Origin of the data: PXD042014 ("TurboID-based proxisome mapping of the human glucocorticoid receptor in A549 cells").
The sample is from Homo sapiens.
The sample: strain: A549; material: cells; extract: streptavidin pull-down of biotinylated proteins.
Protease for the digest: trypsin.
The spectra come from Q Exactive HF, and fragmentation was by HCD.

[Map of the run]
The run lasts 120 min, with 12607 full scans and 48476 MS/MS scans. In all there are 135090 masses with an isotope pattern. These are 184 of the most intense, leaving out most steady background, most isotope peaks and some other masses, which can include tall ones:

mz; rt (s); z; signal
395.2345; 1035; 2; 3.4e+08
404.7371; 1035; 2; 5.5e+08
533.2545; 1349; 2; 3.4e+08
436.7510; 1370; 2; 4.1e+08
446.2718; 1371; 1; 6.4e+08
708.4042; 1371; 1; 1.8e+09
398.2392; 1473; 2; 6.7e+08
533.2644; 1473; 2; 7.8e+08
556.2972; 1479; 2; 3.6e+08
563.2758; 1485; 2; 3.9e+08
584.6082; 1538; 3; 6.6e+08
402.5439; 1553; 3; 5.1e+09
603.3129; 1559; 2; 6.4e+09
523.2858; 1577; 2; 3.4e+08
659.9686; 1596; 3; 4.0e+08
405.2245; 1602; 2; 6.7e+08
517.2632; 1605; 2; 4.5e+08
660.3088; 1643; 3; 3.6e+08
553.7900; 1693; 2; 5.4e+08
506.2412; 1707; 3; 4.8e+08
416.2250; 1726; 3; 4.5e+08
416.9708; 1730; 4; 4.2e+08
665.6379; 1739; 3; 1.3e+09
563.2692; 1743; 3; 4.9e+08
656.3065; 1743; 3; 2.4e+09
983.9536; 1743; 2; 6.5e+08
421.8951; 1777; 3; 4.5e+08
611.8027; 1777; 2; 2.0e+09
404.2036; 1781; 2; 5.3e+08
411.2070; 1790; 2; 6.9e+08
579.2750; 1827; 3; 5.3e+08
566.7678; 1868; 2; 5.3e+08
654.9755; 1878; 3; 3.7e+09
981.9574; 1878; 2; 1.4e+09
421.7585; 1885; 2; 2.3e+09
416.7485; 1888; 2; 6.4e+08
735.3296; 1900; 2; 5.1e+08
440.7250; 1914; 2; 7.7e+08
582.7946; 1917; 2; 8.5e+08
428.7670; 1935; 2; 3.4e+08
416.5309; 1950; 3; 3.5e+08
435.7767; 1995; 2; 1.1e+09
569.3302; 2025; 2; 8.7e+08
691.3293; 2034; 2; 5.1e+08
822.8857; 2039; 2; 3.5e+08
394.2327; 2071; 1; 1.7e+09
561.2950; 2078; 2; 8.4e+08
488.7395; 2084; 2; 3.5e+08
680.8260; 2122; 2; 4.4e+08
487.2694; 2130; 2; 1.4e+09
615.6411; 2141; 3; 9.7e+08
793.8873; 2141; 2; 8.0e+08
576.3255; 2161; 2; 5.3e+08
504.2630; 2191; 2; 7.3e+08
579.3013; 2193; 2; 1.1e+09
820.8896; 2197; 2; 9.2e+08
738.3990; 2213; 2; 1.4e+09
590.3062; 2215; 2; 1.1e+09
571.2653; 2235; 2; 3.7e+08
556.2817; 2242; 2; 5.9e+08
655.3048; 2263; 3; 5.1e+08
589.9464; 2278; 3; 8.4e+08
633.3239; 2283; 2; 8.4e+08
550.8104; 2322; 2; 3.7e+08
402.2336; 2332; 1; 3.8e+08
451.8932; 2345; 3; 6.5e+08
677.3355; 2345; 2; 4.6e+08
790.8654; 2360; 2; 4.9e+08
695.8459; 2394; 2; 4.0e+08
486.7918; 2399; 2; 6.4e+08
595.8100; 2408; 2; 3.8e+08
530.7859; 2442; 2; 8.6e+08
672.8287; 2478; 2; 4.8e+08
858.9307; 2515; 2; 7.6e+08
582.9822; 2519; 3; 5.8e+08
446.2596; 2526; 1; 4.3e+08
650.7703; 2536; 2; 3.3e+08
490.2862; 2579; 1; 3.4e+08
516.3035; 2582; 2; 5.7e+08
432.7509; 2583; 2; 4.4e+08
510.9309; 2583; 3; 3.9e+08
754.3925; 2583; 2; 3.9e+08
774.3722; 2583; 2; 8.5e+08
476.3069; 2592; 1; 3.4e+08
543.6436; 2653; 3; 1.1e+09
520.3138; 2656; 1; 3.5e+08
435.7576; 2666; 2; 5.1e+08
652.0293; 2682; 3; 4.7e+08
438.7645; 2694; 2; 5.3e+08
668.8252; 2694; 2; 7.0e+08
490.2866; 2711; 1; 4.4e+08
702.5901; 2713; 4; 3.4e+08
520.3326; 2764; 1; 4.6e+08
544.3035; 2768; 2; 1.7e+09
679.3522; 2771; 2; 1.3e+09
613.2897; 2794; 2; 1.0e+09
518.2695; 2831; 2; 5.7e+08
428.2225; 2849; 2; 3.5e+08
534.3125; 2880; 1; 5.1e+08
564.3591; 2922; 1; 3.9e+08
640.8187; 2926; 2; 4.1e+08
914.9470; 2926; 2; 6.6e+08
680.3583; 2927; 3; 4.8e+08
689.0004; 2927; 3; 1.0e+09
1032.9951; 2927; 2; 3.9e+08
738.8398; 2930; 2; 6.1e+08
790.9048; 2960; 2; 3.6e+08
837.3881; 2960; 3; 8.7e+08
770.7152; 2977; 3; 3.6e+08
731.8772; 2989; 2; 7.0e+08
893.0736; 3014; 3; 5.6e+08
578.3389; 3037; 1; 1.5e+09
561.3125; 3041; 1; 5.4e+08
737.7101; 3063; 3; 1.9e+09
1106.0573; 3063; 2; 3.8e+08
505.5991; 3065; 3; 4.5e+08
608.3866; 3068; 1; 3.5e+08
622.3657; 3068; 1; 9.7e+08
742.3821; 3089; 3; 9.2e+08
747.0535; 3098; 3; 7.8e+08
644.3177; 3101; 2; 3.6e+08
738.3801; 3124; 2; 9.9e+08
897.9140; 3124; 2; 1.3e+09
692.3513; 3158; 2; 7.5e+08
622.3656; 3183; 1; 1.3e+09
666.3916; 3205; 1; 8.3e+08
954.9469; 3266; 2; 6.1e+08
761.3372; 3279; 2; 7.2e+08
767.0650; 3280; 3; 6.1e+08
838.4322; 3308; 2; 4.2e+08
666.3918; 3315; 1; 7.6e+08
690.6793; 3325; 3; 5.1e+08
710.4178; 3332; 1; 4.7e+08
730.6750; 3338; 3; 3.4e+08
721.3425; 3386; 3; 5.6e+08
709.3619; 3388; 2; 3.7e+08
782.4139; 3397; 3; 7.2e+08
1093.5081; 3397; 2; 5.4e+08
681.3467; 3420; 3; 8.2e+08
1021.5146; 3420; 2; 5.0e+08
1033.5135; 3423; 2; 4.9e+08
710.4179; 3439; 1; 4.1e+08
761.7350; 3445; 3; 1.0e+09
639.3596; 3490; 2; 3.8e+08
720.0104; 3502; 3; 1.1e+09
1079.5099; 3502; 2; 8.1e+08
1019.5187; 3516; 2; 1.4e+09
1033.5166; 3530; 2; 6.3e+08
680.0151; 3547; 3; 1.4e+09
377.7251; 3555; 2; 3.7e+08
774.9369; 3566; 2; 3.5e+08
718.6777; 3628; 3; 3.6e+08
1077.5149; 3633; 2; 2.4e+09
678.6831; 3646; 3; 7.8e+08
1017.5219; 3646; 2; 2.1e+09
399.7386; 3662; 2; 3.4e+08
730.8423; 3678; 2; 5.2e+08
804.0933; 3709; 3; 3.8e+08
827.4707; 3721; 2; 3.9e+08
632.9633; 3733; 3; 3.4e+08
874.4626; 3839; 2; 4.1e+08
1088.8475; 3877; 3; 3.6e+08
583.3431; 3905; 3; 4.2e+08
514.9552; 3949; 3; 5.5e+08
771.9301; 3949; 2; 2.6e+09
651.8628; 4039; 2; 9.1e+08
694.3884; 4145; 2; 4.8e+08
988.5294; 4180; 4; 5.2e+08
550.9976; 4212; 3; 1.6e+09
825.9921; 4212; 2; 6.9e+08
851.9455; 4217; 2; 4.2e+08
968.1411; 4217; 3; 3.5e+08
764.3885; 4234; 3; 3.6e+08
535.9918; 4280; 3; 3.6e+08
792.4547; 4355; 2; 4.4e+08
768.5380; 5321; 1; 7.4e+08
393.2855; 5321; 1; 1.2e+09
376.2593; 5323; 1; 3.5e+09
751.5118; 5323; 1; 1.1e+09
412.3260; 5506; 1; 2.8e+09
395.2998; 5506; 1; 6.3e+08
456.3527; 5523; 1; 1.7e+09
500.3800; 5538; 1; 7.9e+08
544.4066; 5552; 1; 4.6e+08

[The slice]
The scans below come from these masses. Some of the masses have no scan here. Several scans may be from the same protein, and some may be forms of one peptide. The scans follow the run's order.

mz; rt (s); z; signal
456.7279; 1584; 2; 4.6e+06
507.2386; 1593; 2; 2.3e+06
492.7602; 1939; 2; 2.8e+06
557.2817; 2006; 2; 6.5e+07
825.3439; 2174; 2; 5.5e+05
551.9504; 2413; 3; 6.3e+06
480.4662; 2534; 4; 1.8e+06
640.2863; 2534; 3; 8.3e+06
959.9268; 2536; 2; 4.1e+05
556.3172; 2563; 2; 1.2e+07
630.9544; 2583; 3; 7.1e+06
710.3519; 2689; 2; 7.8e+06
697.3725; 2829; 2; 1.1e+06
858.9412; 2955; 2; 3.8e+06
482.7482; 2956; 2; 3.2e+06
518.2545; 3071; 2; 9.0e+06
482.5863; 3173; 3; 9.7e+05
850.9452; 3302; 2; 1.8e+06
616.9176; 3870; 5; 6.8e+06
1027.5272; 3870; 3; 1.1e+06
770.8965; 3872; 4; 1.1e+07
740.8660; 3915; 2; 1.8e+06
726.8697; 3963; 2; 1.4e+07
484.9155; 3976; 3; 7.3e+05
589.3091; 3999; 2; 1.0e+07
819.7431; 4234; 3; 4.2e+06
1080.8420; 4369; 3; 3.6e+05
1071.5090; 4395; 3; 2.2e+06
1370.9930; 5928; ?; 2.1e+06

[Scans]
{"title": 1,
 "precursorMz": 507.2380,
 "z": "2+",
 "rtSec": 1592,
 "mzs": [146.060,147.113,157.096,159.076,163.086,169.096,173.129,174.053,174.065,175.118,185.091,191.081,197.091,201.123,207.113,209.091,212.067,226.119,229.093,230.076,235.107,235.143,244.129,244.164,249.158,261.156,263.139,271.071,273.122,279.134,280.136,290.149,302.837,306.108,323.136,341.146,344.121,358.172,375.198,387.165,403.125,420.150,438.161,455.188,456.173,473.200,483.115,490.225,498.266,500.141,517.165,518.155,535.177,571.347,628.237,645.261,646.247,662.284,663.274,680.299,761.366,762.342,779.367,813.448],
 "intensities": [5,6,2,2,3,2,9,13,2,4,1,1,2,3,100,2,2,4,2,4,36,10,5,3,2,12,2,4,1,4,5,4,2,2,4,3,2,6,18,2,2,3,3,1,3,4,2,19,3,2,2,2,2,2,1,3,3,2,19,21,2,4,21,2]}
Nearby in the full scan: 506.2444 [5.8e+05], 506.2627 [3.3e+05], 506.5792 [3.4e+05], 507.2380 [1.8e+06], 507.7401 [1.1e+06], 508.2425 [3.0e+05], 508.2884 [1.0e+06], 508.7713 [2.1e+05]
Labelled peaks: 147.113 y1 +K, 261.156 y2 +N, 375.198 y3 +N, 490.225 y4 +D, 680.299 y5 +W(+3.99), 779.367 y6 +V, 235.107 b2 +AY, 244.129 y2-NH3, 358.172 y3-NH3, 473.200 y4-NH3, 662.284 y5-H2O, 663.274 y5-NH3, 762.342 y6-NH3, 207.113 a2, 229.093 internal NN, 230.076 internal DN, 235.143 internal YV-CO, 263.139 internal YV, 290.149 internal VW(+3.99), 306.108 internal W(+3.99)D, 344.121 internal DNN, 420.150 internal W(+3.99)DN
Peptide call: AYVW(+3.99)DNNK, probability 90%
Protein: Acetyl-CoA carboxylase 1 (ACACA, Q13085)

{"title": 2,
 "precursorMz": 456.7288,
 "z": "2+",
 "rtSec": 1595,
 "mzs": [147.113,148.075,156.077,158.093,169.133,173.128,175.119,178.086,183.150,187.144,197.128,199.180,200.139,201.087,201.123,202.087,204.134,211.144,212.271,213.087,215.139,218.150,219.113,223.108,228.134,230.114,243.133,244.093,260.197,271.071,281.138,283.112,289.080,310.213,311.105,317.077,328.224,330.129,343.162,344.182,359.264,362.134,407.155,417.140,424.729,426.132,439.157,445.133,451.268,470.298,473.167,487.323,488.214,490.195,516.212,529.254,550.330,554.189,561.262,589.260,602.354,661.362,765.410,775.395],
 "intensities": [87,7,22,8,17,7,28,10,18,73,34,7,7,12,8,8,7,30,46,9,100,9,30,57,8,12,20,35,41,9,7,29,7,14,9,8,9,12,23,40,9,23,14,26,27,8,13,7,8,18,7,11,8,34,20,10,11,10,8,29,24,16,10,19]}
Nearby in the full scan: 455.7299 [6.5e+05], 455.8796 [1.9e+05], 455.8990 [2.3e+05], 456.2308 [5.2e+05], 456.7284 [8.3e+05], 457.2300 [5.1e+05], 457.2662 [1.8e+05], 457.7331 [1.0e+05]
Labelled peaks: 147.113 y1 +K, 260.197 y2 +L, 359.264 y3 +V, 487.323 y4 +Q, 602.354 y5 +D, 765.410 y6 +Y, 311.105 b2 +M(+15.99)Y, 426.132 b3 +D, 554.189 b4 +Q, 470.298 y4-NH3, 362.134 b3-CH4SO, 490.195 b4-CH4SO, 589.260 b5-CH4SO, 283.112 a2, 424.729 p-CH4SO++
Peptide call: M(+15.99)YDQVLK, probability 99%
Protein: Acetyl-CoA carboxylase 1 (ACACA, Q13085) (or a close relative)

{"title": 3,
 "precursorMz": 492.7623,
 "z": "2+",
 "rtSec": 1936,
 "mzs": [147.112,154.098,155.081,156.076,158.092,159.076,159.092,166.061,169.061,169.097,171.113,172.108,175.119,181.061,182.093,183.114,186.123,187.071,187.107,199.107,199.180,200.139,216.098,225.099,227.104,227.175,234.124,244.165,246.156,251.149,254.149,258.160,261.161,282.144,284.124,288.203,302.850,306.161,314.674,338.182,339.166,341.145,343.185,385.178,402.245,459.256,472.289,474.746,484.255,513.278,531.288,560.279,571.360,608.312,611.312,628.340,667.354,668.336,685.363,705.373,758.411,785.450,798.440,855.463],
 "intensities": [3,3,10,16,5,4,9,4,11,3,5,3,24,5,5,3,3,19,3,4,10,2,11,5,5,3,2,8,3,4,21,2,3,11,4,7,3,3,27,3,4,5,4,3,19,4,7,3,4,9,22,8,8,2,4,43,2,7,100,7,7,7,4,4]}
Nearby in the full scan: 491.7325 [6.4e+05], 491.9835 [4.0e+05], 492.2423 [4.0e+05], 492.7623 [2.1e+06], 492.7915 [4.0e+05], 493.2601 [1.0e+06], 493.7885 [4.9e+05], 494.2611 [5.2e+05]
Labelled peaks: 175.119 y1 +R, 288.203 y2 +L, 402.245 y3 +N, 531.288 y4 +E, 628.340 y5 +P, 314.674 y5++, 685.363 y6 +G, 343.185 y6++, 798.440 y7 +I, 855.463 y8 +G, 187.071 b2 +EG, 158.092 y1-NH3, 513.278 y4-H2O, 611.312 y5-NH3, 306.161 y5-NH3++, 667.354 y6-H2O, 668.336 y6-NH3, 169.061 b2-H2O, 282.144 b3-H2O, 339.166 b4-H2O, 159.076 a2, 155.081 internal GP, 171.113 internal GI, 199.107 internal PE-CO, 227.104 internal PE, 284.124 internal GPE, 341.145 internal PEN
Peptide call: EGIGPENLR, probability 90%
Protein: Acetyl-CoA carboxylase 1 (ACACA, Q13085)

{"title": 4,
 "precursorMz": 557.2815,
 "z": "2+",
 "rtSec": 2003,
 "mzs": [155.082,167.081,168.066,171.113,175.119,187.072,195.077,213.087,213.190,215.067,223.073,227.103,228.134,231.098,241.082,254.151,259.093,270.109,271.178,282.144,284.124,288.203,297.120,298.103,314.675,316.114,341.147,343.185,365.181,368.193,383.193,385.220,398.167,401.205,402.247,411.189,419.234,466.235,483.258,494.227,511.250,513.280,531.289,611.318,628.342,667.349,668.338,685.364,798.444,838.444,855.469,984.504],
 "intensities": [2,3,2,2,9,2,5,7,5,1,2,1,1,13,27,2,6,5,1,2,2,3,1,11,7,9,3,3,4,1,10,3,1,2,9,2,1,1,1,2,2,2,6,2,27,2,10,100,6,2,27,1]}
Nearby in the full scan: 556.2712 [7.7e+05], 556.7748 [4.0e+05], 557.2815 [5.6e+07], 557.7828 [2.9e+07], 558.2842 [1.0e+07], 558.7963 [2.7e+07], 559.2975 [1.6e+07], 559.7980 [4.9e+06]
Relative to scan 3, the neutral mass is about 129.04 Da heavier. The peaks in common include that scan's y3, y4, y5, y5++, y6, y6++, y7 and y8. Moved by the same mass: scan 3's b2 to 316.114 (b3 here).
Labelled peaks: 175.119 y1 +R, 288.203 y2 +L, 402.247 y3 +N, 531.289 y4 +E, 628.342 y5 +P, 314.675 y5++, 685.364 y6 +G, 343.185 y6++, 798.444 y7 +I, 855.469 y8 +G, 984.504 y9 +E, 259.093 b2 +EE, 316.114 b3 +G, 271.178 y2-NH3, 385.220 y3-NH3, 513.280 y4-H2O, 611.318 y5-NH3, 667.349 y6-H2O, 668.338 y6-NH3, 838.444 y8-NH3, 419.234 y8-H2O++, 241.082 b2-H2O, 298.103 b3-H2O, 411.189 b4-H2O, 231.098 a2, 155.082 internal GP, 171.113 internal GI, 187.072 internal EG, 227.103 internal PE, 228.134 internal NL, 284.124 internal GPE, 341.147 internal PEN, 398.167 internal GPEN
Peptide call: EEGIGPENLR, probability 99%
Protein: Acetyl-CoA carboxylase 1 (ACACA, Q13085)

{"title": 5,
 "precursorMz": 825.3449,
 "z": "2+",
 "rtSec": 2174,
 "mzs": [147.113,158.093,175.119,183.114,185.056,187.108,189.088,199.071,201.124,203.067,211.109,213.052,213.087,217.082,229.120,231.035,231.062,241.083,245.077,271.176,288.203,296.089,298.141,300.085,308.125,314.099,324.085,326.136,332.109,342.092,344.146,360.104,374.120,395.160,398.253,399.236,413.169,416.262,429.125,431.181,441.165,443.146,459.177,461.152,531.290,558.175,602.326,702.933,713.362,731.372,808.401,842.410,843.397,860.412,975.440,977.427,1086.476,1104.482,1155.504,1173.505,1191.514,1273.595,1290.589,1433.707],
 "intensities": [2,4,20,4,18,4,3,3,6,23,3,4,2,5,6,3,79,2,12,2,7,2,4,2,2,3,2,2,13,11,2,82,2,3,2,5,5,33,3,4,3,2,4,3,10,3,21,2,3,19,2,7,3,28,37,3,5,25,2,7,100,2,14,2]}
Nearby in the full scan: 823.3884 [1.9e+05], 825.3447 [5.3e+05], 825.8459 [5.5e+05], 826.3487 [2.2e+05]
Labelled peaks: 175.119 y1 +R, 288.203 y2 +L, 416.262 y3 +Q, 531.290 y4 +D, 602.326 y5 +A, 731.372 y6 +E, 860.412 y7 +E, 975.440 y8 +D, 1104.482 y9 +E, 1191.514 y10 +S, 1290.589 y11 +V, 231.062 b2 +DD, 360.104 b3 +E, 459.177 b4 +V, 158.093 y1-NH3, 271.176 y2-NH3, 398.253 y3-H2O, 399.236 y3-NH3, 713.362 y6-H2O, 1086.476 y9-H2O, 1173.505 y10-H2O, 213.052 b2-H2O, 342.092 b3-H2O, 441.165 b4-H2O, 203.067 a2, 332.109 a3, 431.181 a4, 187.108 internal VS, 189.088 internal SE-CO, 199.071 internal SE-H2O, 201.124 internal EV-CO, 211.109 internal EV-H2O, 217.082 internal SE, 229.120 internal EV, 245.077 internal DE, 326.136 internal DEV-H2O, 344.146 internal DEV, 374.120 internal EDE, 461.152 internal SEDE
Peptide call: DDEVSEDEEADQLR, probability 99%
Protein: Peroxisomal leader peptide-processing protease (TYSND1, Q2T9J0)

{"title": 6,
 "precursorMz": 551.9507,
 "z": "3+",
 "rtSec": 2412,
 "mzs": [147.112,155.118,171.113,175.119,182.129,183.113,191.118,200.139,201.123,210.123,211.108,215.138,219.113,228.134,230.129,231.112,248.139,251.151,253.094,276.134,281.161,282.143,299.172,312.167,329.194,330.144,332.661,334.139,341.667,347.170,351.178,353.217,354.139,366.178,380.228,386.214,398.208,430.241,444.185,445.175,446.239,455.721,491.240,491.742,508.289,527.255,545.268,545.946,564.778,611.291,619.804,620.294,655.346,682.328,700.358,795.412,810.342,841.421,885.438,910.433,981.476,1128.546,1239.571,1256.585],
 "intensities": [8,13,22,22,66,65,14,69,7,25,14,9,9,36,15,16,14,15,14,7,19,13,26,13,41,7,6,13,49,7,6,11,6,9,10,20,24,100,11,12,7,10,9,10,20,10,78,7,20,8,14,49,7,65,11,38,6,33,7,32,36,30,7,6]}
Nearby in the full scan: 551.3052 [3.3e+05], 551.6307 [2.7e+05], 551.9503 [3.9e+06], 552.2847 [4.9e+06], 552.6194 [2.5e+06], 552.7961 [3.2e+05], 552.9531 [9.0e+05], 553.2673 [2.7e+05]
Labelled peaks: 175.119 y1 +R, 329.194 y3 +PG, 430.241 y4 +T, 545.268 y5 +D, 682.328 y6 +H, 341.667 y6++, 795.412 y7 +L, 398.208 y7++, 910.433 y8 +D, 455.721 y8++, 981.476 y9 +A, 491.240 y9++, 1128.546 y10 +F, 564.778 y10++, 228.134 b2 +QV, 299.172 b3 +A, 312.167 y3-NH3, 527.255 y5-H2O, 332.661 y6-H2O++, 1239.571 y11-NH3, 619.804 y11-H2O++, 620.294 y11-NH3++, 210.123 b2-H2O, 211.108 b2-NH3, 281.161 b3-H2O, 282.143 b3-NH3, 380.228 b4-H2O, 508.289 b5-H2O, 841.421 b8-H2O, 200.139 a2, 545.946 p-H2O+++, 171.113 internal VA, 191.118 internal FA-CO, 219.113 internal FA, 248.139 internal QF-CO, 251.151 internal LH, 253.094 internal HD, 276.134 internal QF, 334.139 internal FAD, 347.170 internal QFA, 354.139 internal HDT, 366.178 internal DLH, 446.239 internal AVQF, 491.742 y9++ isotope
Peptide call: QVAVQFADLHDTPGR, probability 99%
Protein: Acetyl-CoA carboxylase 1 (ACACA, Q13085)

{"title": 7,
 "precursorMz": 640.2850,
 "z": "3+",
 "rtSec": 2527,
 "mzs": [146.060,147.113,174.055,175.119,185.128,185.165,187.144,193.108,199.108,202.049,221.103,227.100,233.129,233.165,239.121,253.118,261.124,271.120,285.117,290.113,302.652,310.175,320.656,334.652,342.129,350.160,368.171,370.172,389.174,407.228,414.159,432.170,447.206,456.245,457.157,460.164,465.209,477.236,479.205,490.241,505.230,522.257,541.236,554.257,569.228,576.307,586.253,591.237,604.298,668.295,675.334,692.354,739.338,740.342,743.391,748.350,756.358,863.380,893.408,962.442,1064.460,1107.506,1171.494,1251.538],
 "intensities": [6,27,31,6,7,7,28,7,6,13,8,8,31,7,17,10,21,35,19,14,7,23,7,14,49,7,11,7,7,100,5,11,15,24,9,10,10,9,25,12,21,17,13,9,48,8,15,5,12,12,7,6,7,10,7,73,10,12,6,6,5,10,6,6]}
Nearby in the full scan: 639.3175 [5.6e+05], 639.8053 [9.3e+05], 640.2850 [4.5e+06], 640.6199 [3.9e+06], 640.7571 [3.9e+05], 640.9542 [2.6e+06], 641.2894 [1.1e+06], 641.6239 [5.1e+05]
Labelled peaks: 147.113 y1 +K, 310.175 y2 +Y, 407.228 y3 +P, 522.257 y4 +D, 748.350 y6 +PE, 863.380 y7 +D, 962.442 y8 +V, 432.170 b3 +HM(+15.99)F, 569.228 b4 +H, 285.117 b4++, 668.295 b5 +V, 334.652 b5++, 739.338 b6 +A, 370.172 b6++, 479.205 b7++ +W(+31.99), 1171.494 b9 +VD, 586.253 b9++, 505.230 y4-NH3, 253.118 y4-NH3++, 221.103 b2-CH4SO, 368.171 b3-CH4SO, 414.159 b3-H2O, 604.298 b5-CH4SO, 675.334 b6-CH4SO, 893.408 b7-CH4SO, 1107.506 b9-CH4SO, 541.236 a4, 199.108 internal PE-CO, 227.100 internal PE, 233.129 internal PY-CO, 261.124 internal PY, 290.113 internal AW(+31.99), 342.129 internal DPE, 457.157 internal DPED
Peptide call: HM(+15.99)FHVAW(+31.99)VDPEDPYK, probability 90%
Protein: Acetyl-CoA carboxylase 1 (ACACA, Q13085)

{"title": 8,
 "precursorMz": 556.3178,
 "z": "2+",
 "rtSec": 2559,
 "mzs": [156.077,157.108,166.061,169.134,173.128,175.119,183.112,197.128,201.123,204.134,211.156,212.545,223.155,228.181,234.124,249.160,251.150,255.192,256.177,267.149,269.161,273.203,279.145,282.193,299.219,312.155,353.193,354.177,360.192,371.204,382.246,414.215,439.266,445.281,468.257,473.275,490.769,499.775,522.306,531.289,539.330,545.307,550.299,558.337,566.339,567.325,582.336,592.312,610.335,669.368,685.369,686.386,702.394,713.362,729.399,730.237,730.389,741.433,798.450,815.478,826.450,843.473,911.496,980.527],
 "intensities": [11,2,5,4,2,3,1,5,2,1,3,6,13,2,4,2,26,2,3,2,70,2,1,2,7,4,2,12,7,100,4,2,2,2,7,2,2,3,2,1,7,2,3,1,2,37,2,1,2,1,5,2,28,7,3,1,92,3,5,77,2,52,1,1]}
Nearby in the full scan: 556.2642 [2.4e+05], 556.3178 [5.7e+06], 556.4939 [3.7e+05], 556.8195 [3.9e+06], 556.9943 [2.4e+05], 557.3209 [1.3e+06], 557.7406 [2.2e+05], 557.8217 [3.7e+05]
Labelled peaks: 269.161 y2 +HL, 382.246 y3 +I, 545.307 y4 +Y, 741.433 y6 +PV, 256.177 b2 +RV, 371.204 b3 +D, 468.257 b4 +P, 567.325 b5 +V, 730.389 b6 +Y, 843.473 b7 +I, 980.527 b8 +H, 490.769 b8++, 251.150 y2-H2O, 353.193 b3-H2O, 354.177 b3-NH3, 550.299 b5-NH3, 713.362 b6-NH3, 826.450 b7-NH3, 228.181 a2, 539.330 a5, 702.394 a6, 815.478 a7, 169.134 internal PV-CO, 197.128 internal PV, 312.155 internal VDP, 360.192 internal PVY, 414.215 internal YIH, 473.275 internal PVYI, 610.335 internal PVYIH
Peptide call: RVDPVYIHL, probability 99%
Protein: Acetyl-CoA carboxylase 1 (ACACA, Q13085)

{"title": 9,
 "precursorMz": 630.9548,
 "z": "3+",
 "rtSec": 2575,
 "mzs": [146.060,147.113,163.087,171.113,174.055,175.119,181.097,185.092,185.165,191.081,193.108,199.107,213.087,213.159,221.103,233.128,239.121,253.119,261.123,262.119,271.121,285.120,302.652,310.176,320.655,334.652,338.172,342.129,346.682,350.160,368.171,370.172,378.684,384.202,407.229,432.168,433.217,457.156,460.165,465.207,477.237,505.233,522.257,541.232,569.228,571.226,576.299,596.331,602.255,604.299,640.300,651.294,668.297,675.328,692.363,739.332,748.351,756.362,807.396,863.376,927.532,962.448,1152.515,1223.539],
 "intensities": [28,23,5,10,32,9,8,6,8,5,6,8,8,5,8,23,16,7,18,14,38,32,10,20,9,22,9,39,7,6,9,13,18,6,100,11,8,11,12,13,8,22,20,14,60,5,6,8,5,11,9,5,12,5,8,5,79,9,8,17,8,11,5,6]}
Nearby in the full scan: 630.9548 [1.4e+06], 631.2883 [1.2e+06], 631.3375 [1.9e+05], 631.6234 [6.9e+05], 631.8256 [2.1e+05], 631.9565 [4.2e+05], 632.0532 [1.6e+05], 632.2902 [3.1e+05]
Relative to scan 7, the neutral mass is about 27.99 Da lighter. Shared peaks include that scan's b6++, y1, y2, y3, y4, y6, y7 and y8. Moved by the same mass, divided by the ion's charge: scan 7's b7++ to 465.207.
Labelled peaks: 147.113 y1 +K, 310.176 y2 +Y, 407.229 y3 +P, 522.257 y4 +D, 651.294 y5 +E, 748.351 y6 +P, 863.376 y7 +D, 962.448 y8 +V, 1152.515 y9 +W(+3.99), 432.168 b3 +HM(+15.99)F, 569.228 b4 +H, 285.120 b4++, 668.297 b5 +V, 334.652 b5++, 739.332 b6 +A, 370.172 b6++, 465.207 b7++ +W(+3.99), 505.233 y4-NH3, 253.119 y4-NH3++, 221.103 b2-CH4SO, 368.171 b3-CH4SO, 604.299 b5-CH4SO, 541.232 a4, 640.300 a5, 171.113 internal VA, 185.092 internal DP-CO, 213.087 internal DP, 233.128 internal PY-CO, 261.123 internal PY, 262.119 internal AW(+3.99), 342.129 internal DPE, 384.202 internal FHV, 457.156 internal DPED
Peptide call: HM(+15.99)FHVAW(+3.99)VDPEDPYK, probability 90%
Protein: Acetyl-CoA carboxylase 1 (ACACA, Q13085)

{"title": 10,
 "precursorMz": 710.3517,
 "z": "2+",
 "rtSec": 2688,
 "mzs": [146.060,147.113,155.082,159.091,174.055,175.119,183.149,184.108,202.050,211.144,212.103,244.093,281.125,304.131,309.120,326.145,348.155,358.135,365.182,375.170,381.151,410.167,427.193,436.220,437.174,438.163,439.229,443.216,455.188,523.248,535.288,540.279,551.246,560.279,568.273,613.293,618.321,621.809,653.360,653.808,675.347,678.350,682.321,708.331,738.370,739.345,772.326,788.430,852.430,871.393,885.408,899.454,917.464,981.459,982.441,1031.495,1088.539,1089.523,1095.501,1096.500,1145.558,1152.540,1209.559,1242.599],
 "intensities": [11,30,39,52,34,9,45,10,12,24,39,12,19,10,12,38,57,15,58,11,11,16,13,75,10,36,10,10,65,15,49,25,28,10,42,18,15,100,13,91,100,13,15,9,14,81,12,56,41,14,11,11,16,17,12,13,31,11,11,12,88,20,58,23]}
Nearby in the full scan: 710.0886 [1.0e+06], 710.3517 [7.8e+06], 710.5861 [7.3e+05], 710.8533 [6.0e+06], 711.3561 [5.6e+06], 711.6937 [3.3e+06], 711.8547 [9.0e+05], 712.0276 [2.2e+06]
Labelled peaks: 147.113 y1 +K, 365.182 y2 +W(+31.99), 436.220 y3 +A, 535.288 y4 +V, 682.321 y5 +M(+15.99), 739.345 y6 +G, 852.430 y7 +I, 981.459 y8 +E, 1095.501 y9 +N, 1152.540 y10 +G, 1209.559 y11 +G, 653.808 y12++ +P, 211.144 b2 +LP, 439.229 b5 +GGN, 568.273 b6 +E, 738.370 b8 +IG, 885.408 b9 +M(+15.99), 348.155 y2-NH3, 618.321 y5-CH4SO, 675.347 y6-CH4SO, 788.430 y7-CH4SO, 1088.539 y10-CH4SO, 1145.558 y11-CH4SO, 621.809 y12-CH4SO++, 551.246 b6-NH3, 183.149 a2, 540.279 a6, 678.350 p-CH4SO++, 155.082 internal PG, 212.103 internal PGG, 244.093 internal NE, 304.131 internal GM(+15.99)V, 326.145 internal PGGN, 358.135 internal GGNE, 375.170 internal GM(+15.99)VA, 455.188 internal PGGNE, 159.091 immonium W, 1096.500 y9 isotope
Peptide call: LPGGNEIGM(+15.99)VAW(+31.99)K, probability 90%
Protein: Acetyl-CoA carboxylase 1 (ACACA, Q13085)

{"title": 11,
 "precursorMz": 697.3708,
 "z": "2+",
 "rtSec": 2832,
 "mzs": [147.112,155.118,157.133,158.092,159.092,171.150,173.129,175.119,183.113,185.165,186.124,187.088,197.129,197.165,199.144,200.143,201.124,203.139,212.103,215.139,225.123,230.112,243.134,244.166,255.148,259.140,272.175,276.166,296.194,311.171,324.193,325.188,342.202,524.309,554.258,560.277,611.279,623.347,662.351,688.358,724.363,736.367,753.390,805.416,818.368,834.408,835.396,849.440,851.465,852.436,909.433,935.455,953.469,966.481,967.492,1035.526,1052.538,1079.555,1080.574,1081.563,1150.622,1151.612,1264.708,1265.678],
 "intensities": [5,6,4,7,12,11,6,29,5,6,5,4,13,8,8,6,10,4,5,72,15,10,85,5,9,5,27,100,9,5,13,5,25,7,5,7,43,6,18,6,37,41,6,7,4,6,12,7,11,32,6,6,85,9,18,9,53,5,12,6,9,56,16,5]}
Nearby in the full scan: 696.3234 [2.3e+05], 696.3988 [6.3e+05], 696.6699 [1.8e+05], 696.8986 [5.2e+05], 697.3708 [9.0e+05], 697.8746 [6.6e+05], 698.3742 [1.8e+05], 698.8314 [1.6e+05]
Labelled peaks: 175.119 y1 +R, 276.166 y2 +T, 554.258 y4 +YD, 611.279 y5 +G, 724.363 y6 +L, 953.469 y8 +TQ, 1052.538 y9 +V, 1151.612 y10 +V, 243.134 b2 +EL, 342.202 b3 +V, 158.092 y1-NH3, 259.140 y2-NH3, 834.408 y7-H2O, 835.396 y7-NH3, 935.455 y8-H2O, 225.123 b2-H2O, 324.193 b3-H2O, 524.309 b5-H2O, 215.139 a2, 171.150 internal VV-CO, 173.129 internal VT-CO, 183.113 internal VT-H2O, 199.144 internal VV, 201.124 internal VT, 212.103 internal TQ-H2O, 230.112 internal TQ
Peptide call: ELVVTQLGYDTR, probability 99%
Protein: ATP-dependent 6-phosphofructokinase, platelet type (PFKP, Q01813)

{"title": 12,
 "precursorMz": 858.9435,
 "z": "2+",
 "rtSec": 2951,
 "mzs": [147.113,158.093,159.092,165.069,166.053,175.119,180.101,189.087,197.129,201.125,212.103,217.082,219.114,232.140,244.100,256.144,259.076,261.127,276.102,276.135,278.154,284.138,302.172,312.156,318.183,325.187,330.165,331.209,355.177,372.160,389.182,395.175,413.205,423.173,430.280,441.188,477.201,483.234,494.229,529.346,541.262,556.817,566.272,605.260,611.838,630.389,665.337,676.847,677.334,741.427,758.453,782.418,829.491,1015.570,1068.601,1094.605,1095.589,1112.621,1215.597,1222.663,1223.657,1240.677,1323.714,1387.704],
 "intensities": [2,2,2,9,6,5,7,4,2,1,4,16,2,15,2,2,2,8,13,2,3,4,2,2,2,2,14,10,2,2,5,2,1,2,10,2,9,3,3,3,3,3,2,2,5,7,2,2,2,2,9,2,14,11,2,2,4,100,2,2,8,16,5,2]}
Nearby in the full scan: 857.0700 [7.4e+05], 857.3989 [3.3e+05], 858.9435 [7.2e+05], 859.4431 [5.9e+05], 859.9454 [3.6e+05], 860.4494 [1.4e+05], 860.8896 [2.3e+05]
Labelled peaks: 175.119 y1 +R, 232.140 y2 +G, 331.209 y3 +V, 430.280 y4 +V, 529.346 y5 +V, 630.389 y6 +T, 758.453 y7 +Q, 829.491 y8 +A, 1015.570 y9 +W, 1112.621 y10 +P, 556.817 y10++, 1240.677 y11 +Q, 1387.704 y12 +M(+15.99), 217.082 b2 +SE, 330.165 b3 +I, 477.201 b4 +M(+15.99), 605.260 b5 +Q, 158.093 y1-NH3, 741.427 y7-NH3, 1094.605 y10-H2O, 1095.589 y10-NH3, 1222.663 y11-H2O, 1223.657 y11-NH3, 611.838 y11-H2O++, 1323.714 y12-CH4SO, 312.156 b3-H2O, 413.205 b4-CH4SO, 541.262 b5-CH4SO, 189.087 a2, 302.172 a3, 201.125 internal TV, 256.144 internal PW-CO, 261.127 internal IM(+15.99), 276.102 internal M(+15.99)Q, 284.138 internal PW, 355.177 internal PWA, 389.182 internal IM(+15.99)Q, 483.234 internal QPWA, 159.092 immonium W
Peptide call: SEIM(+15.99)QPWAQTVVVGR, probability 99%
Protein: Acetyl-CoA carboxylase 1 (ACACA, Q13085)

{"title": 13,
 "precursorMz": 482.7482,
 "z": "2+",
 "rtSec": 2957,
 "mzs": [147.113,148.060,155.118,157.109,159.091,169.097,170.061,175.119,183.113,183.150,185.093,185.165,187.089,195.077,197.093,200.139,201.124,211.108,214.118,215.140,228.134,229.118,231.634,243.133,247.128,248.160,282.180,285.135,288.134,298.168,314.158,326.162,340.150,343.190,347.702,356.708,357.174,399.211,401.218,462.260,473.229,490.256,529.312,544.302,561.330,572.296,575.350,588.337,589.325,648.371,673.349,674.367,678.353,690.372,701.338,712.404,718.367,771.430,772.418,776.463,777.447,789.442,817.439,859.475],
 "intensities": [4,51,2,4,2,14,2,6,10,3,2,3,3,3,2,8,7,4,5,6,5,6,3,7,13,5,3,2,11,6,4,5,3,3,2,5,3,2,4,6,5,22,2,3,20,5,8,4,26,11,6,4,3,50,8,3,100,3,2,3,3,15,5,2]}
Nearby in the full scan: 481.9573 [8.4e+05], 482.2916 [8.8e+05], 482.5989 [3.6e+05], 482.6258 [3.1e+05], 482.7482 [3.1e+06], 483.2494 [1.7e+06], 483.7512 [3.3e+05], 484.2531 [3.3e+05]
Labelled peaks: 148.060 y1 +E, 247.128 y2 +V, 343.190 b2 +RW, 490.256 b3 +F, 589.325 b4 +V, 718.367 b5 +E, 817.439 b6 +V, 229.118 y2-H2O, 326.162 b2-NH3, 473.229 b3-NH3, 572.296 b4-NH3, 701.338 b5-NH3, 462.260 a3, 561.330 a4, 690.372 a5, 789.442 a6, 159.091 immonium W
Peptide call: RWFVEVE, probability 98%
Protein: Acetyl-CoA carboxylase 1 (ACACA, Q13085)

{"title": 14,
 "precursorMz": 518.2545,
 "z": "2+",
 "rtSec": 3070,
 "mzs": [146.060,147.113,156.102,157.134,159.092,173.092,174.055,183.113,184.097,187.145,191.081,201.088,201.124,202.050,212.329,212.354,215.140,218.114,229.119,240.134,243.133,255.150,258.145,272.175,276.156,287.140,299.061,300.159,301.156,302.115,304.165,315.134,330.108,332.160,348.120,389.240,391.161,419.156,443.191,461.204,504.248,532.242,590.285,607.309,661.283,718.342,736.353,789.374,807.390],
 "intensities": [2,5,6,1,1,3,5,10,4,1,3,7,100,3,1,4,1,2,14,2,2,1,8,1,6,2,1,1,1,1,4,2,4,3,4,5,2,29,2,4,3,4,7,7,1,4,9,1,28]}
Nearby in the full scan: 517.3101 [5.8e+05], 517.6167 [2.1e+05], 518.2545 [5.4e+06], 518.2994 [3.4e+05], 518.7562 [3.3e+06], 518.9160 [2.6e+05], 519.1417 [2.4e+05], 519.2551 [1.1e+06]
Labelled peaks: 147.113 y1 +K, 276.156 y2 +E, 389.240 y3 +L, 607.309 y4 +W(+31.99), 736.353 y5 +E, 807.390 y6 +A, 229.119 b2 +DL, 300.159 b3 +A, 258.145 y2-H2O, 590.285 y4-NH3, 718.342 y5-H2O, 789.374 y6-H2O, 201.124 a2, 173.092 internal AE-CO, 201.088 internal AE, 215.140 internal LE-CO, 243.133 internal LE, 304.165 internal W(+31.99)L-CO, 330.108 internal EW(+31.99)-H2O, 332.160 internal W(+31.99)L, 348.120 internal EW(+31.99), 419.156 internal AEW(+31.99), 443.191 internal EW(+31.99)L-H2O, 461.204 internal EW(+31.99)L, 532.242 internal LAEW(+31.99), 159.092 immonium W
Peptide call: DLAEW(+31.99)LEK, probability 90%
Protein: Acetyl-CoA carboxylase 1 (ACACA, Q13085)

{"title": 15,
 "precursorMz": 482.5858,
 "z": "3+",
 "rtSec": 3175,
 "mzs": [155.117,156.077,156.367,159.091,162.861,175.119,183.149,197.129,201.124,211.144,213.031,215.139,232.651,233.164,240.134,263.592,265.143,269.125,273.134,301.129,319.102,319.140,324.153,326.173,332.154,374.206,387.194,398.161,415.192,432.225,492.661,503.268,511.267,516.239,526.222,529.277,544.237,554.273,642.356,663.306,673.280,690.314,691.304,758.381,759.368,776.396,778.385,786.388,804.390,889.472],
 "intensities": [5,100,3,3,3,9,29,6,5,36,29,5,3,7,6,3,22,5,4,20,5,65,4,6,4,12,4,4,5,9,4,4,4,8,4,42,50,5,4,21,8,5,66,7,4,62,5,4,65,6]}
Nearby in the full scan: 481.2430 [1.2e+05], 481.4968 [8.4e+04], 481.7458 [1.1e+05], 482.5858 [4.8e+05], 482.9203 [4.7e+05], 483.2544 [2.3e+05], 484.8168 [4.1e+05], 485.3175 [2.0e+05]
Labelled peaks: 156.077 y1 +H, 319.140 y2 +Y, 432.225 y3 +I, 529.277 y4 +P, 265.143 y4++, 642.356 y5 +I, 415.192 b3 +ERE, 544.237 b4 +E, 691.304 b5 +F, 804.390 b6 +L, 301.129 y2-H2O, 511.267 y4-H2O, 269.125 b2-NH3, 526.222 b4-H2O, 387.194 a3, 516.239 a4, 663.306 a5, 776.396 a6, 183.149 internal IP-CO, 211.144 internal IP, 374.206 internal PIY
Peptide call: EREEFLIPIYH, probability 99%
Protein: Acetyl-CoA carboxylase 1 (ACACA, Q13085)

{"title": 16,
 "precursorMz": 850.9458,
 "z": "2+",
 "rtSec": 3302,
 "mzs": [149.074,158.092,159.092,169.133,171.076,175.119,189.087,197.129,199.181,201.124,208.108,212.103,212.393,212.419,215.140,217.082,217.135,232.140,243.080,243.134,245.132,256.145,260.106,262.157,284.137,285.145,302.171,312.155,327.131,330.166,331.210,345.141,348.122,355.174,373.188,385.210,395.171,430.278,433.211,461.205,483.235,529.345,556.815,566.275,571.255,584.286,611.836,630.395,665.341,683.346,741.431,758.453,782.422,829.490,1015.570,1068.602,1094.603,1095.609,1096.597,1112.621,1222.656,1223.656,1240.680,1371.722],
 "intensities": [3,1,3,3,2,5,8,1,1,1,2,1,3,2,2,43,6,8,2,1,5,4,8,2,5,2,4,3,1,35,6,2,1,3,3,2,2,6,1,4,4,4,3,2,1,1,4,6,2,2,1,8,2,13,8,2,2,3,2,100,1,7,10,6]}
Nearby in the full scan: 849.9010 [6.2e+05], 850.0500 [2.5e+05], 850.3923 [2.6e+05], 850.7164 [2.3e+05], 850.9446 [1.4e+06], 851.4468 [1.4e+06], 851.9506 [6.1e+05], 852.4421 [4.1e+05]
Relative to scan 12, this peptide measures about 16.00 Da lighter. Recurring here: scan 12's y5, y6, y7, y8, y9, y10, y10++ and y11. Moved by the same mass: scan 12's b4 to 461.205, y12 to 1371.722.
Labelled peaks: 175.119 y1 +R, 232.140 y2 +G, 331.210 y3 +V, 430.278 y4 +V, 529.345 y5 +V, 630.395 y6 +T, 758.453 y7 +Q, 829.490 y8 +A, 1015.570 y9 +W, 1112.621 y10 +P, 556.815 y10++, 1240.680 y11 +Q, 1371.722 y12 +M, 217.082 b2 +SE, 330.166 b3 +I, 461.205 b4 +M, 158.092 y1-NH3, 741.431 y7-NH3, 1094.603 y10-H2O, 1223.656 y11-NH3, 611.836 y11-H2O++, 312.155 b3-H2O, 571.255 b5-H2O, 189.087 a2, 302.171 a3, 433.211 a4, 201.124 internal TV, 215.140 internal EI-CO, 217.135 internal IM-CO, 243.134 internal EI, 245.132 internal IM, 256.145 internal PW-CO, 260.106 internal MQ, 284.137 internal PW, 355.174 internal PWA, 373.188 internal IMQ, 483.235 internal QPWA, 584.286 internal PWAQT, 683.346 internal PWAQTV, 159.092 immonium W
Peptide call: SEIMQPWAQTVVVGR, probability 99%
Protein: Acetyl-CoA carboxylase 1 (ACACA, Q13085)

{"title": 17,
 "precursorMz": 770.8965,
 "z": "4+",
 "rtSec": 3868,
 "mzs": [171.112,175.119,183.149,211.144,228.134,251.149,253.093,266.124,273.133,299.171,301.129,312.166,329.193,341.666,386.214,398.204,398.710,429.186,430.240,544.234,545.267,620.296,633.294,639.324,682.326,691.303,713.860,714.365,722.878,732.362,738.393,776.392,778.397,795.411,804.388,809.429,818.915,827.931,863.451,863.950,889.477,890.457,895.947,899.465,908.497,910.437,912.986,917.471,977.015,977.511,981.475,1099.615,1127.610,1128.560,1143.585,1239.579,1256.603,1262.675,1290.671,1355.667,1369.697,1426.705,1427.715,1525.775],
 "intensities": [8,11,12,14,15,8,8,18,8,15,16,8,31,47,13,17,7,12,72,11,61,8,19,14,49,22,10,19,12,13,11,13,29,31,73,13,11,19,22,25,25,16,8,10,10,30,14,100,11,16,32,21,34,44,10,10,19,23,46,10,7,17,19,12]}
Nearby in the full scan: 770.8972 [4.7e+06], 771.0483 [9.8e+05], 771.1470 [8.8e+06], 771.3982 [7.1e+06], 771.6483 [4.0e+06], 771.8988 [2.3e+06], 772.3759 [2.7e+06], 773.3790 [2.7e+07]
Relative to scan 6, the neutral mass is about 1426.73 Da heavier. Shared peaks include scan 6's y4, y5, y6, y6++, y7, y7++, y8 and y9.
Labelled peaks: 175.119 y1 +R, 329.193 y3 +PG, 430.240 y4 +T, 545.267 y5 +D, 682.326 y6 +H, 341.666 y6++, 795.411 y7 +L, 398.204 y7++, 910.437 y8 +D, 981.475 y9 +A, 1256.603 y11 +QF, 1355.667 y12 +V, 1426.705 y13 +A, 713.860 y13++, 1525.775 y14 +V, 895.947 y16++ +HQ, 544.234 b4, 691.303 b5 +F, 804.388 b6 +L, 917.471 b7 +I, 1127.610 b9 +PI, 1290.671 b10 +Y, 714.365 b11++ +H, 778.397 b12++ +Q, 827.931 b13++ +V, 863.451 b14++ +A, 912.986 b15++ +V, 977.015 b16++ +Q, 1143.585 b19++ +FAD, 312.166 y3-NH3, 1239.579 y11-NH3, 620.296 y11-NH3++, 899.465 b7-H2O, 776.392 a6, 889.477 a7, 1099.615 a9, 1262.675 a10, 171.112 internal VA, 183.149 internal IP-CO, 211.144 internal IP, 228.134 internal QV, 251.149 internal LH, 253.093 internal HD, 266.124 internal HQ, 273.133 internal YH-CO, 299.171 internal QVA, 301.129 internal YH, 429.186 internal YHQ, 639.324 internal PIYHQ, 738.393 internal PIYHQV, 863.950 b14++ isotope, 977.511 b16++ isotope, 1427.715 y13 isotope
Peptide call: EREEFLIPIYHQVAVQFADLHDTPGR, probability 98%
Protein: Acetyl-CoA carboxylase 1 (ACACA, Q13085)

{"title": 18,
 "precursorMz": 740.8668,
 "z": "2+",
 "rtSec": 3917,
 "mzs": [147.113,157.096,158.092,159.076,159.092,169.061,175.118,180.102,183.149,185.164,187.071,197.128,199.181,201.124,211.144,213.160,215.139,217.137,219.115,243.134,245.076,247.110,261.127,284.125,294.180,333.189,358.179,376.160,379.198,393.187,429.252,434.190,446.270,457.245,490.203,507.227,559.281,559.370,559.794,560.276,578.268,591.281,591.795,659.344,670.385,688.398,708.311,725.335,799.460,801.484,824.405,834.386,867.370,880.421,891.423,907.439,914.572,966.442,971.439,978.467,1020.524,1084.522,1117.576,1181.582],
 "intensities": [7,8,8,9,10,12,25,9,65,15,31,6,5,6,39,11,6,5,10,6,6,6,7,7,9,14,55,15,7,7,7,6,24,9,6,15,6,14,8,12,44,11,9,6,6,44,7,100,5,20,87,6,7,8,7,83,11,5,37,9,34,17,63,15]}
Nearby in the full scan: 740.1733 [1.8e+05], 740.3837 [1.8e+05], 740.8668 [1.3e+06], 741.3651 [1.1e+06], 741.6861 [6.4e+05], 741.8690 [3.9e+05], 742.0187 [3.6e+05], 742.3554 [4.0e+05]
Labelled peaks: 175.118 y1 +R, 393.187 y2 +W(+31.99), 507.227 y3 +N, 578.268 y4 +A, 725.335 y5 +F, 824.405 y6 +V, 971.439 y7 +M(+15.99), 1084.522 y8 +L, 1181.582 y9 +P, 187.071 b2 +EG, 158.092 y1-NH3, 376.160 y2-NH3, 490.203 y3-NH3, 708.311 y5-NH3, 907.439 y7-CH4SO, 1020.524 y8-CH4SO, 1117.576 y9-CH4SO, 169.061 b2-H2O, 379.198 b4-H2O, 159.076 a2, 358.179 internal PLM(+15.99), 457.245 internal PLM(+15.99)V, 159.092 immonium W
Peptide call: EGLPLM(+15.99)VFANW(+31.99)R, probability 90%
Protein: Acetyl-CoA carboxylase 1 (ACACA, Q13085)

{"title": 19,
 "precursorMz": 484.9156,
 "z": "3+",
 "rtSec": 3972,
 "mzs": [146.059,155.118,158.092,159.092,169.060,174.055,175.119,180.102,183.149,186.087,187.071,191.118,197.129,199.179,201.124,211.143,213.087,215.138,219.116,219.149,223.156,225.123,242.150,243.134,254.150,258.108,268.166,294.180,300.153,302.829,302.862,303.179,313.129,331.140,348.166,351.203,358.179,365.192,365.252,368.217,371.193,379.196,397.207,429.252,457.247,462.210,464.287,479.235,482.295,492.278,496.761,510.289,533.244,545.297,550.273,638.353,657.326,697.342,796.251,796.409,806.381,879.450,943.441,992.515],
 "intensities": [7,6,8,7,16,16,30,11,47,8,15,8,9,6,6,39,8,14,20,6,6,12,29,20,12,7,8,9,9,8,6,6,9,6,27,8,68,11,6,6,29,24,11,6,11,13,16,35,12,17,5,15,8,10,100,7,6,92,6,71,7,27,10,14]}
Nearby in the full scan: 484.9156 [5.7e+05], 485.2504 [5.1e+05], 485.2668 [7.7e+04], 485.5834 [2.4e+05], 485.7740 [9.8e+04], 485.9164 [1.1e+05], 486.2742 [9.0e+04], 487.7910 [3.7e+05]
Relative to scan 18, the neutral mass is about 27.99 Da lighter. Shared peaks include that scan's b2 and y1. Shifted by that mass: that scan's y2 to 365.192, y3 to 479.235, y4 to 550.273, y5 to 697.342, y6 to 796.409.
Labelled peaks: 175.119 y1 +R, 365.192 y2 +W(+3.99), 479.235 y3 +N, 550.273 y4 +A, 697.342 y5 +F, 796.409 y6 +V, 943.441 y7 +M(+15.99), 187.071 b2 +EG, 300.153 b3 +L, 397.207 b4 +P, 510.289 b5 +L, 657.326 b6 +M(+15.99), 158.092 y1-NH3, 348.166 y2-NH3, 462.210 y3-NH3, 533.244 y4-NH3, 879.450 y7-CH4SO, 169.060 b2-H2O, 379.196 b4-H2O, 492.278 b5-H2O, 482.295 a5, 183.149 internal LP-CO, 186.087 internal AN, 211.143 internal LP, 268.166 internal GLP, 358.179 internal PLM(+15.99), 457.247 internal PLM(+15.99)V, 159.092 immonium W
Peptide call: EGLPLM(+15.99)VFANW(+3.99)R, probability 90%
Protein: Acetyl-CoA carboxylase 1 (ACACA, Q13085)

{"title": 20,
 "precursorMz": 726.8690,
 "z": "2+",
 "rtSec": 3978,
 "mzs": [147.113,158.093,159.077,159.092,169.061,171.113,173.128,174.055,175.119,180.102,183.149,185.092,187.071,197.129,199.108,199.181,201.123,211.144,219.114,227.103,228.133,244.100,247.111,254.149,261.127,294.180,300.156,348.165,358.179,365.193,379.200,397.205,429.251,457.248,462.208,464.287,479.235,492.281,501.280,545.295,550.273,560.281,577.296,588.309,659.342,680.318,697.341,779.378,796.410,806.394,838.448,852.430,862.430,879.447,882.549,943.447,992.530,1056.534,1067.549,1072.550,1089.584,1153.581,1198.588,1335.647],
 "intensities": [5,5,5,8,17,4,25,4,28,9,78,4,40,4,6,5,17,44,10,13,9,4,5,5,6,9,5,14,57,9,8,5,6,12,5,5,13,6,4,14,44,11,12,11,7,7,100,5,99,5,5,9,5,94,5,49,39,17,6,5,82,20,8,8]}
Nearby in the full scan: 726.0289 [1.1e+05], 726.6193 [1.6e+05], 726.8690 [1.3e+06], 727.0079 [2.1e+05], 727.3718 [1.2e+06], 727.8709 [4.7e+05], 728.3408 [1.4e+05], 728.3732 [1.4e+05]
The same neutral mass as scan 19, in a different charge state and at about the same time. The peaks in common include scan 19's b4, y1, y2, y3, y4, y5, y6 and y7.
Labelled peaks: 175.119 y1 +R, 365.193 y2 +W(+3.99), 479.235 y3 +N, 550.273 y4 +A, 697.341 y5 +F, 796.410 y6 +V, 943.447 y7 +M(+15.99), 1056.534 y8 +L, 1153.581 y9 +P, 577.296 y9++, 187.071 b2 +EG, 300.156 b3 +L, 397.205 b4 +P, 158.093 y1-NH3, 348.165 y2-NH3, 462.208 y3-NH3, 680.318 y5-NH3, 779.378 y6-NH3, 879.447 y7-CH4SO, 992.530 y8-CH4SO, 1089.584 y9-CH4SO, 545.295 y9-CH4SO++, 169.061 b2-H2O, 379.200 b4-H2O, 492.281 b5-H2O, 159.077 a2, 171.113 internal GL, 183.149 internal LP-CO, 211.144 internal LP, 219.114 internal FA, 247.111 internal M(+15.99)V, 261.127 internal LM(+15.99), 358.179 internal PLM(+15.99), 457.248 internal PLM(+15.99)V, 159.092 immonium W
Peptide call: EGLPLM(+15.99)VFANW(+3.99)R, probability 90%
Protein: Acetyl-CoA carboxylase 1 (ACACA, Q13085)

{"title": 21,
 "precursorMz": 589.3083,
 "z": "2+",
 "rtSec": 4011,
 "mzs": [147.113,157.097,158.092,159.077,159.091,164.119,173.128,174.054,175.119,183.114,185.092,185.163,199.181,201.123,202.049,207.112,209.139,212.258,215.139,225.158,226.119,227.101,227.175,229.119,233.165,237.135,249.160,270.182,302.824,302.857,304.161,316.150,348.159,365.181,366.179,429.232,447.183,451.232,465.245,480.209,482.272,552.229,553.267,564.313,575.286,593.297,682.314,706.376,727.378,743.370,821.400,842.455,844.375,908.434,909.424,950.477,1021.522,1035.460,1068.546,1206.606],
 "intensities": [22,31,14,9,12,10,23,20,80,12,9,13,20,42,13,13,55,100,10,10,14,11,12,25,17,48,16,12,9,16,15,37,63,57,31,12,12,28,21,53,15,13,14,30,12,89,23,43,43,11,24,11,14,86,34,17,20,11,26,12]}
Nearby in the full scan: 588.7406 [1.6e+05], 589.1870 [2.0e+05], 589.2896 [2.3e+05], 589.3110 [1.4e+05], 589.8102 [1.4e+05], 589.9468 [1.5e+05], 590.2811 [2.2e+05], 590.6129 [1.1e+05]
Labelled peaks: 147.113 y1 +K, 365.181 y2 +W(+31.99), 480.209 y3 +D, 593.297 y4 +L, 706.376 y5 +I, 821.400 y6 +D, 908.434 y7 +S, 1021.522 y8 +I, 157.097 b2 +GV, 270.182 b3 +I, 348.159 y2-NH3, 575.286 y4-H2O, 316.150 internal ISD, 429.232 internal ISDI, 159.091 immonium W
Peptide call: GVISDILDW(+31.99)K, probability 90%
Protein: Acetyl-CoA carboxylase 1 (ACACA, Q13085)

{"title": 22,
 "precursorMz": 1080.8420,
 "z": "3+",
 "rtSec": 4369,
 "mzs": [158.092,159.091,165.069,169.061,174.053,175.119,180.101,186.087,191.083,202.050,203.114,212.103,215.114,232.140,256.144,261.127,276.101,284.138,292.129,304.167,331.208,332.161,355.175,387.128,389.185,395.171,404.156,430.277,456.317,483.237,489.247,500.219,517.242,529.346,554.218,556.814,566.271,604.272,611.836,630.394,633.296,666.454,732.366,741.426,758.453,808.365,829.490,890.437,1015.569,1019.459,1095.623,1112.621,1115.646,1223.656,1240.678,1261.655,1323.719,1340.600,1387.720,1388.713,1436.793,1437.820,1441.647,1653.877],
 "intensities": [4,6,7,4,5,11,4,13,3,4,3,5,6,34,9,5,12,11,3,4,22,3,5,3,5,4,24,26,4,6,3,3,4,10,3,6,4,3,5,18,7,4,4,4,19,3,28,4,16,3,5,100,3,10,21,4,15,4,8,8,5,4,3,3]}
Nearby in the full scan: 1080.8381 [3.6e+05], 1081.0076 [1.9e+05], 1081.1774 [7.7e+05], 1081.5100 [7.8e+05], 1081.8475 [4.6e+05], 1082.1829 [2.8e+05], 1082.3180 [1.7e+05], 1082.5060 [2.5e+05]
Relative to scan 12, the neutral mass is about 1523.63 Da heavier. Recurring here: scan 12's y6, y7, y8, y9, y10, y10++, y11 and y12.
Labelled peaks: 175.119 y1 +R, 232.140 y2 +G, 331.208 y3 +V, 430.277 y4 +V, 529.346 y5 +V, 630.394 y6 +T, 758.453 y7 +Q, 829.490 y8 +A, 1015.569 y9 +W, 1112.621 y10 +P, 556.814 y10++, 1240.678 y11 +Q, 1387.720 y12 +M(+15.99), 186.087 b2 +GQ, 404.156 b3 +W(+31.99), 517.242 b4 +L, 604.272 b5 +S, 808.365 b7 +GF, 215.114 y2-NH3, 741.426 y7-NH3, 1223.656 y11-NH3, 611.836 y11-H2O++, 1323.719 y12-CH4SO, 1436.793 y13-CH4SO, 169.061 b2-NH3, 387.128 b3-NH3, 500.219 b4-NH3, 158.092 a2, 489.247 a4, 256.144 internal PW-CO, 261.127 internal IM(+15.99), 276.101 internal M(+15.99)Q, 284.138 internal PW, 292.129 internal SGF, 304.167 internal W(+31.99)L-CO, 332.161 internal W(+31.99)L, 355.175 internal PWA, 389.185 internal IM(+15.99)Q, 483.237 internal QPWA, 159.091 immonium W, 1388.713 y12 isotope
Peptide call: GQW(+31.99)LSGFFDYGSFSEIM(+15.99)QPWAQTVVVGR, probability 90%
Protein: Acetyl-CoA carboxylase 1 (ACACA, Q13085)

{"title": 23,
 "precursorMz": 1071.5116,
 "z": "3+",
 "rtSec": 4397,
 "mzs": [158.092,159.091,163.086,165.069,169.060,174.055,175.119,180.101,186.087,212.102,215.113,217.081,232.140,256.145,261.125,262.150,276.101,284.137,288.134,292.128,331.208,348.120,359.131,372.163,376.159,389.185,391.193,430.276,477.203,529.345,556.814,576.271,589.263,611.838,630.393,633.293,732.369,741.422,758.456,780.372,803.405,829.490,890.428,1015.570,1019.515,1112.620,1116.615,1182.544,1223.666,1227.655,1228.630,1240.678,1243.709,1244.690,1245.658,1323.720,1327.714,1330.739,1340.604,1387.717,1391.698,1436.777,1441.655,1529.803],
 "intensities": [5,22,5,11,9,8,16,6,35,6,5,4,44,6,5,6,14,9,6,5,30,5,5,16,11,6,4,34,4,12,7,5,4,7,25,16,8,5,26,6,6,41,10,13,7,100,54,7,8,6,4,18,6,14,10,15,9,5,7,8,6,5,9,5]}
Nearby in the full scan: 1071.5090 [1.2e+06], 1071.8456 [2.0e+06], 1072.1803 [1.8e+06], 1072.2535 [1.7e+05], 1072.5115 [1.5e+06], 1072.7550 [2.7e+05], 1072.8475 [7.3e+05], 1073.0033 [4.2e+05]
Against scan 22, the neutral mass is about 27.99 Da lighter. The peaks in common include that scan's y6, y7, y8, y9, y10, y10++, y11 and y12. Shifted by that mass: scan 22's b3 to 376.159, b5 to 576.271, b7 to 780.372.
Labelled peaks: 175.119 y1 +R, 232.140 y2 +G, 331.208 y3 +V, 430.276 y4 +V, 529.345 y5 +V, 630.393 y6 +T, 758.456 y7 +Q, 829.490 y8 +A, 1015.570 y9 +W, 1112.620 y10 +P, 556.814 y10++, 1240.678 y11 +Q, 1387.717 y12 +M(+15.99), 186.087 b2 +GQ, 376.159 b3 +W(+3.99), 576.271 b5 +LS, 633.293 b6 +G, 780.372 b7 +F, 215.113 y2-NH3, 741.422 y7-NH3, 611.838 y11-H2O++, 1323.720 y12-CH4SO, 169.060 b2-NH3, 359.131 b3-NH3, 158.092 a2, 217.081 internal SE, 256.145 internal PW-CO, 261.125 internal IM(+15.99), 276.101 internal M(+15.99)Q, 284.137 internal PW, 292.128 internal SGF, 389.185 internal IM(+15.99)Q, 477.203 internal SEIM(+15.99), 159.091 immonium W
Peptide call: GQW(+3.99)LSGFFDYGSFSEIM(+15.99)QPWAQTVVVGR, probability 85%
Protein: Acetyl-CoA carboxylase 1 (ACACA, Q13085)

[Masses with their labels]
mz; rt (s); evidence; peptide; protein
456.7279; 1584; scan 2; M(+15.99)YDQVLK; ACACA (or a close relative)
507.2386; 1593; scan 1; AYVW(+3.99)DNNK; ACACA
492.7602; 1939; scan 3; EGIGPENLR; ACACA
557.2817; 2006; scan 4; EEGIGPENLR; ACACA
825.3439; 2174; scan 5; DDEVSEDEEADQLR; TYSND1
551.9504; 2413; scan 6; QVAVQFADLHDTPGR; ACACA
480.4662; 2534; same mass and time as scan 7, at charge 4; HM(+15.99)FHVAW(+31.99)VDPEDPYK; ACACA
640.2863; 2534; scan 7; HM(+15.99)FHVAW(+31.99)VDPEDPYK; ACACA
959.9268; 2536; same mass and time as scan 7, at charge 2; HM(+15.99)FHVAW(+31.99)VDPEDPYK; ACACA
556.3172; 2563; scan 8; RVDPVYIHL; ACACA
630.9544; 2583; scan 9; HM(+15.99)FHVAW(+3.99)VDPEDPYK; ACACA
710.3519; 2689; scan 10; LPGGNEIGM(+15.99)VAW(+31.99)K; ACACA
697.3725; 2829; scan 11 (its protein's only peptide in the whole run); ELVVTQLGYDTR; PFKP (rests on one peptide)
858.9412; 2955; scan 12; SEIM(+15.99)QPWAQTVVVGR; ACACA
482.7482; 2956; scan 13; RWFVEVE; ACACA
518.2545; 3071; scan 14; DLAEW(+31.99)LEK; ACACA
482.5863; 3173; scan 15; EREEFLIPIYH; ACACA
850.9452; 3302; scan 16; SEIMQPWAQTVVVGR; ACACA
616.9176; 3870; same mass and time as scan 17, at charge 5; EREEFLIPIYHQVAVQFADLHDTPGR; ACACA
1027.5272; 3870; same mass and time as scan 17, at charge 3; EREEFLIPIYHQVAVQFADLHDTPGR; ACACA
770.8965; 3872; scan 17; EREEFLIPIYHQVAVQFADLHDTPGR; ACACA
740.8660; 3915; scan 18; EGLPLM(+15.99)VFANW(+31.99)R; ACACA
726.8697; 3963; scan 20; EGLPLM(+15.99)VFANW(+3.99)R; ACACA
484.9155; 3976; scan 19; EGLPLM(+15.99)VFANW(+3.99)R; ACACA
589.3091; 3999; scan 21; GVISDILDW(+31.99)K; ACACA
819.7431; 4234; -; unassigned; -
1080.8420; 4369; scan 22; GQW(+31.99)LSGFFDYGSFSEIM(+15.99)QPWAQTVVVGR; ACACA
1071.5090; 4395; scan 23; GQW(+3.99)LSGFFDYGSFSEIM(+15.99)QPWAQTVVVGR; ACACA
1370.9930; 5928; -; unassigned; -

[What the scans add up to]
- Scans 1, 2, 3, 4, 6, 7, 8, 9, 10, 12, 13, 14, 15, 16, 17, 18, 19, 20, 21, 22 and 23: 16 peptides of Acetyl-CoA carboxylase 1 (ACACA, Q13085). These scans cover residues 1651-1663, 1732-1746, 1789-1798, 1948-1975, 2036-2047, 2056-2062, 2139-2147, 2170-2195, 2200-2209, 2250-2256 and 2261-2276 of its 2346 residues. 1 of the peptides could also come from a close relative.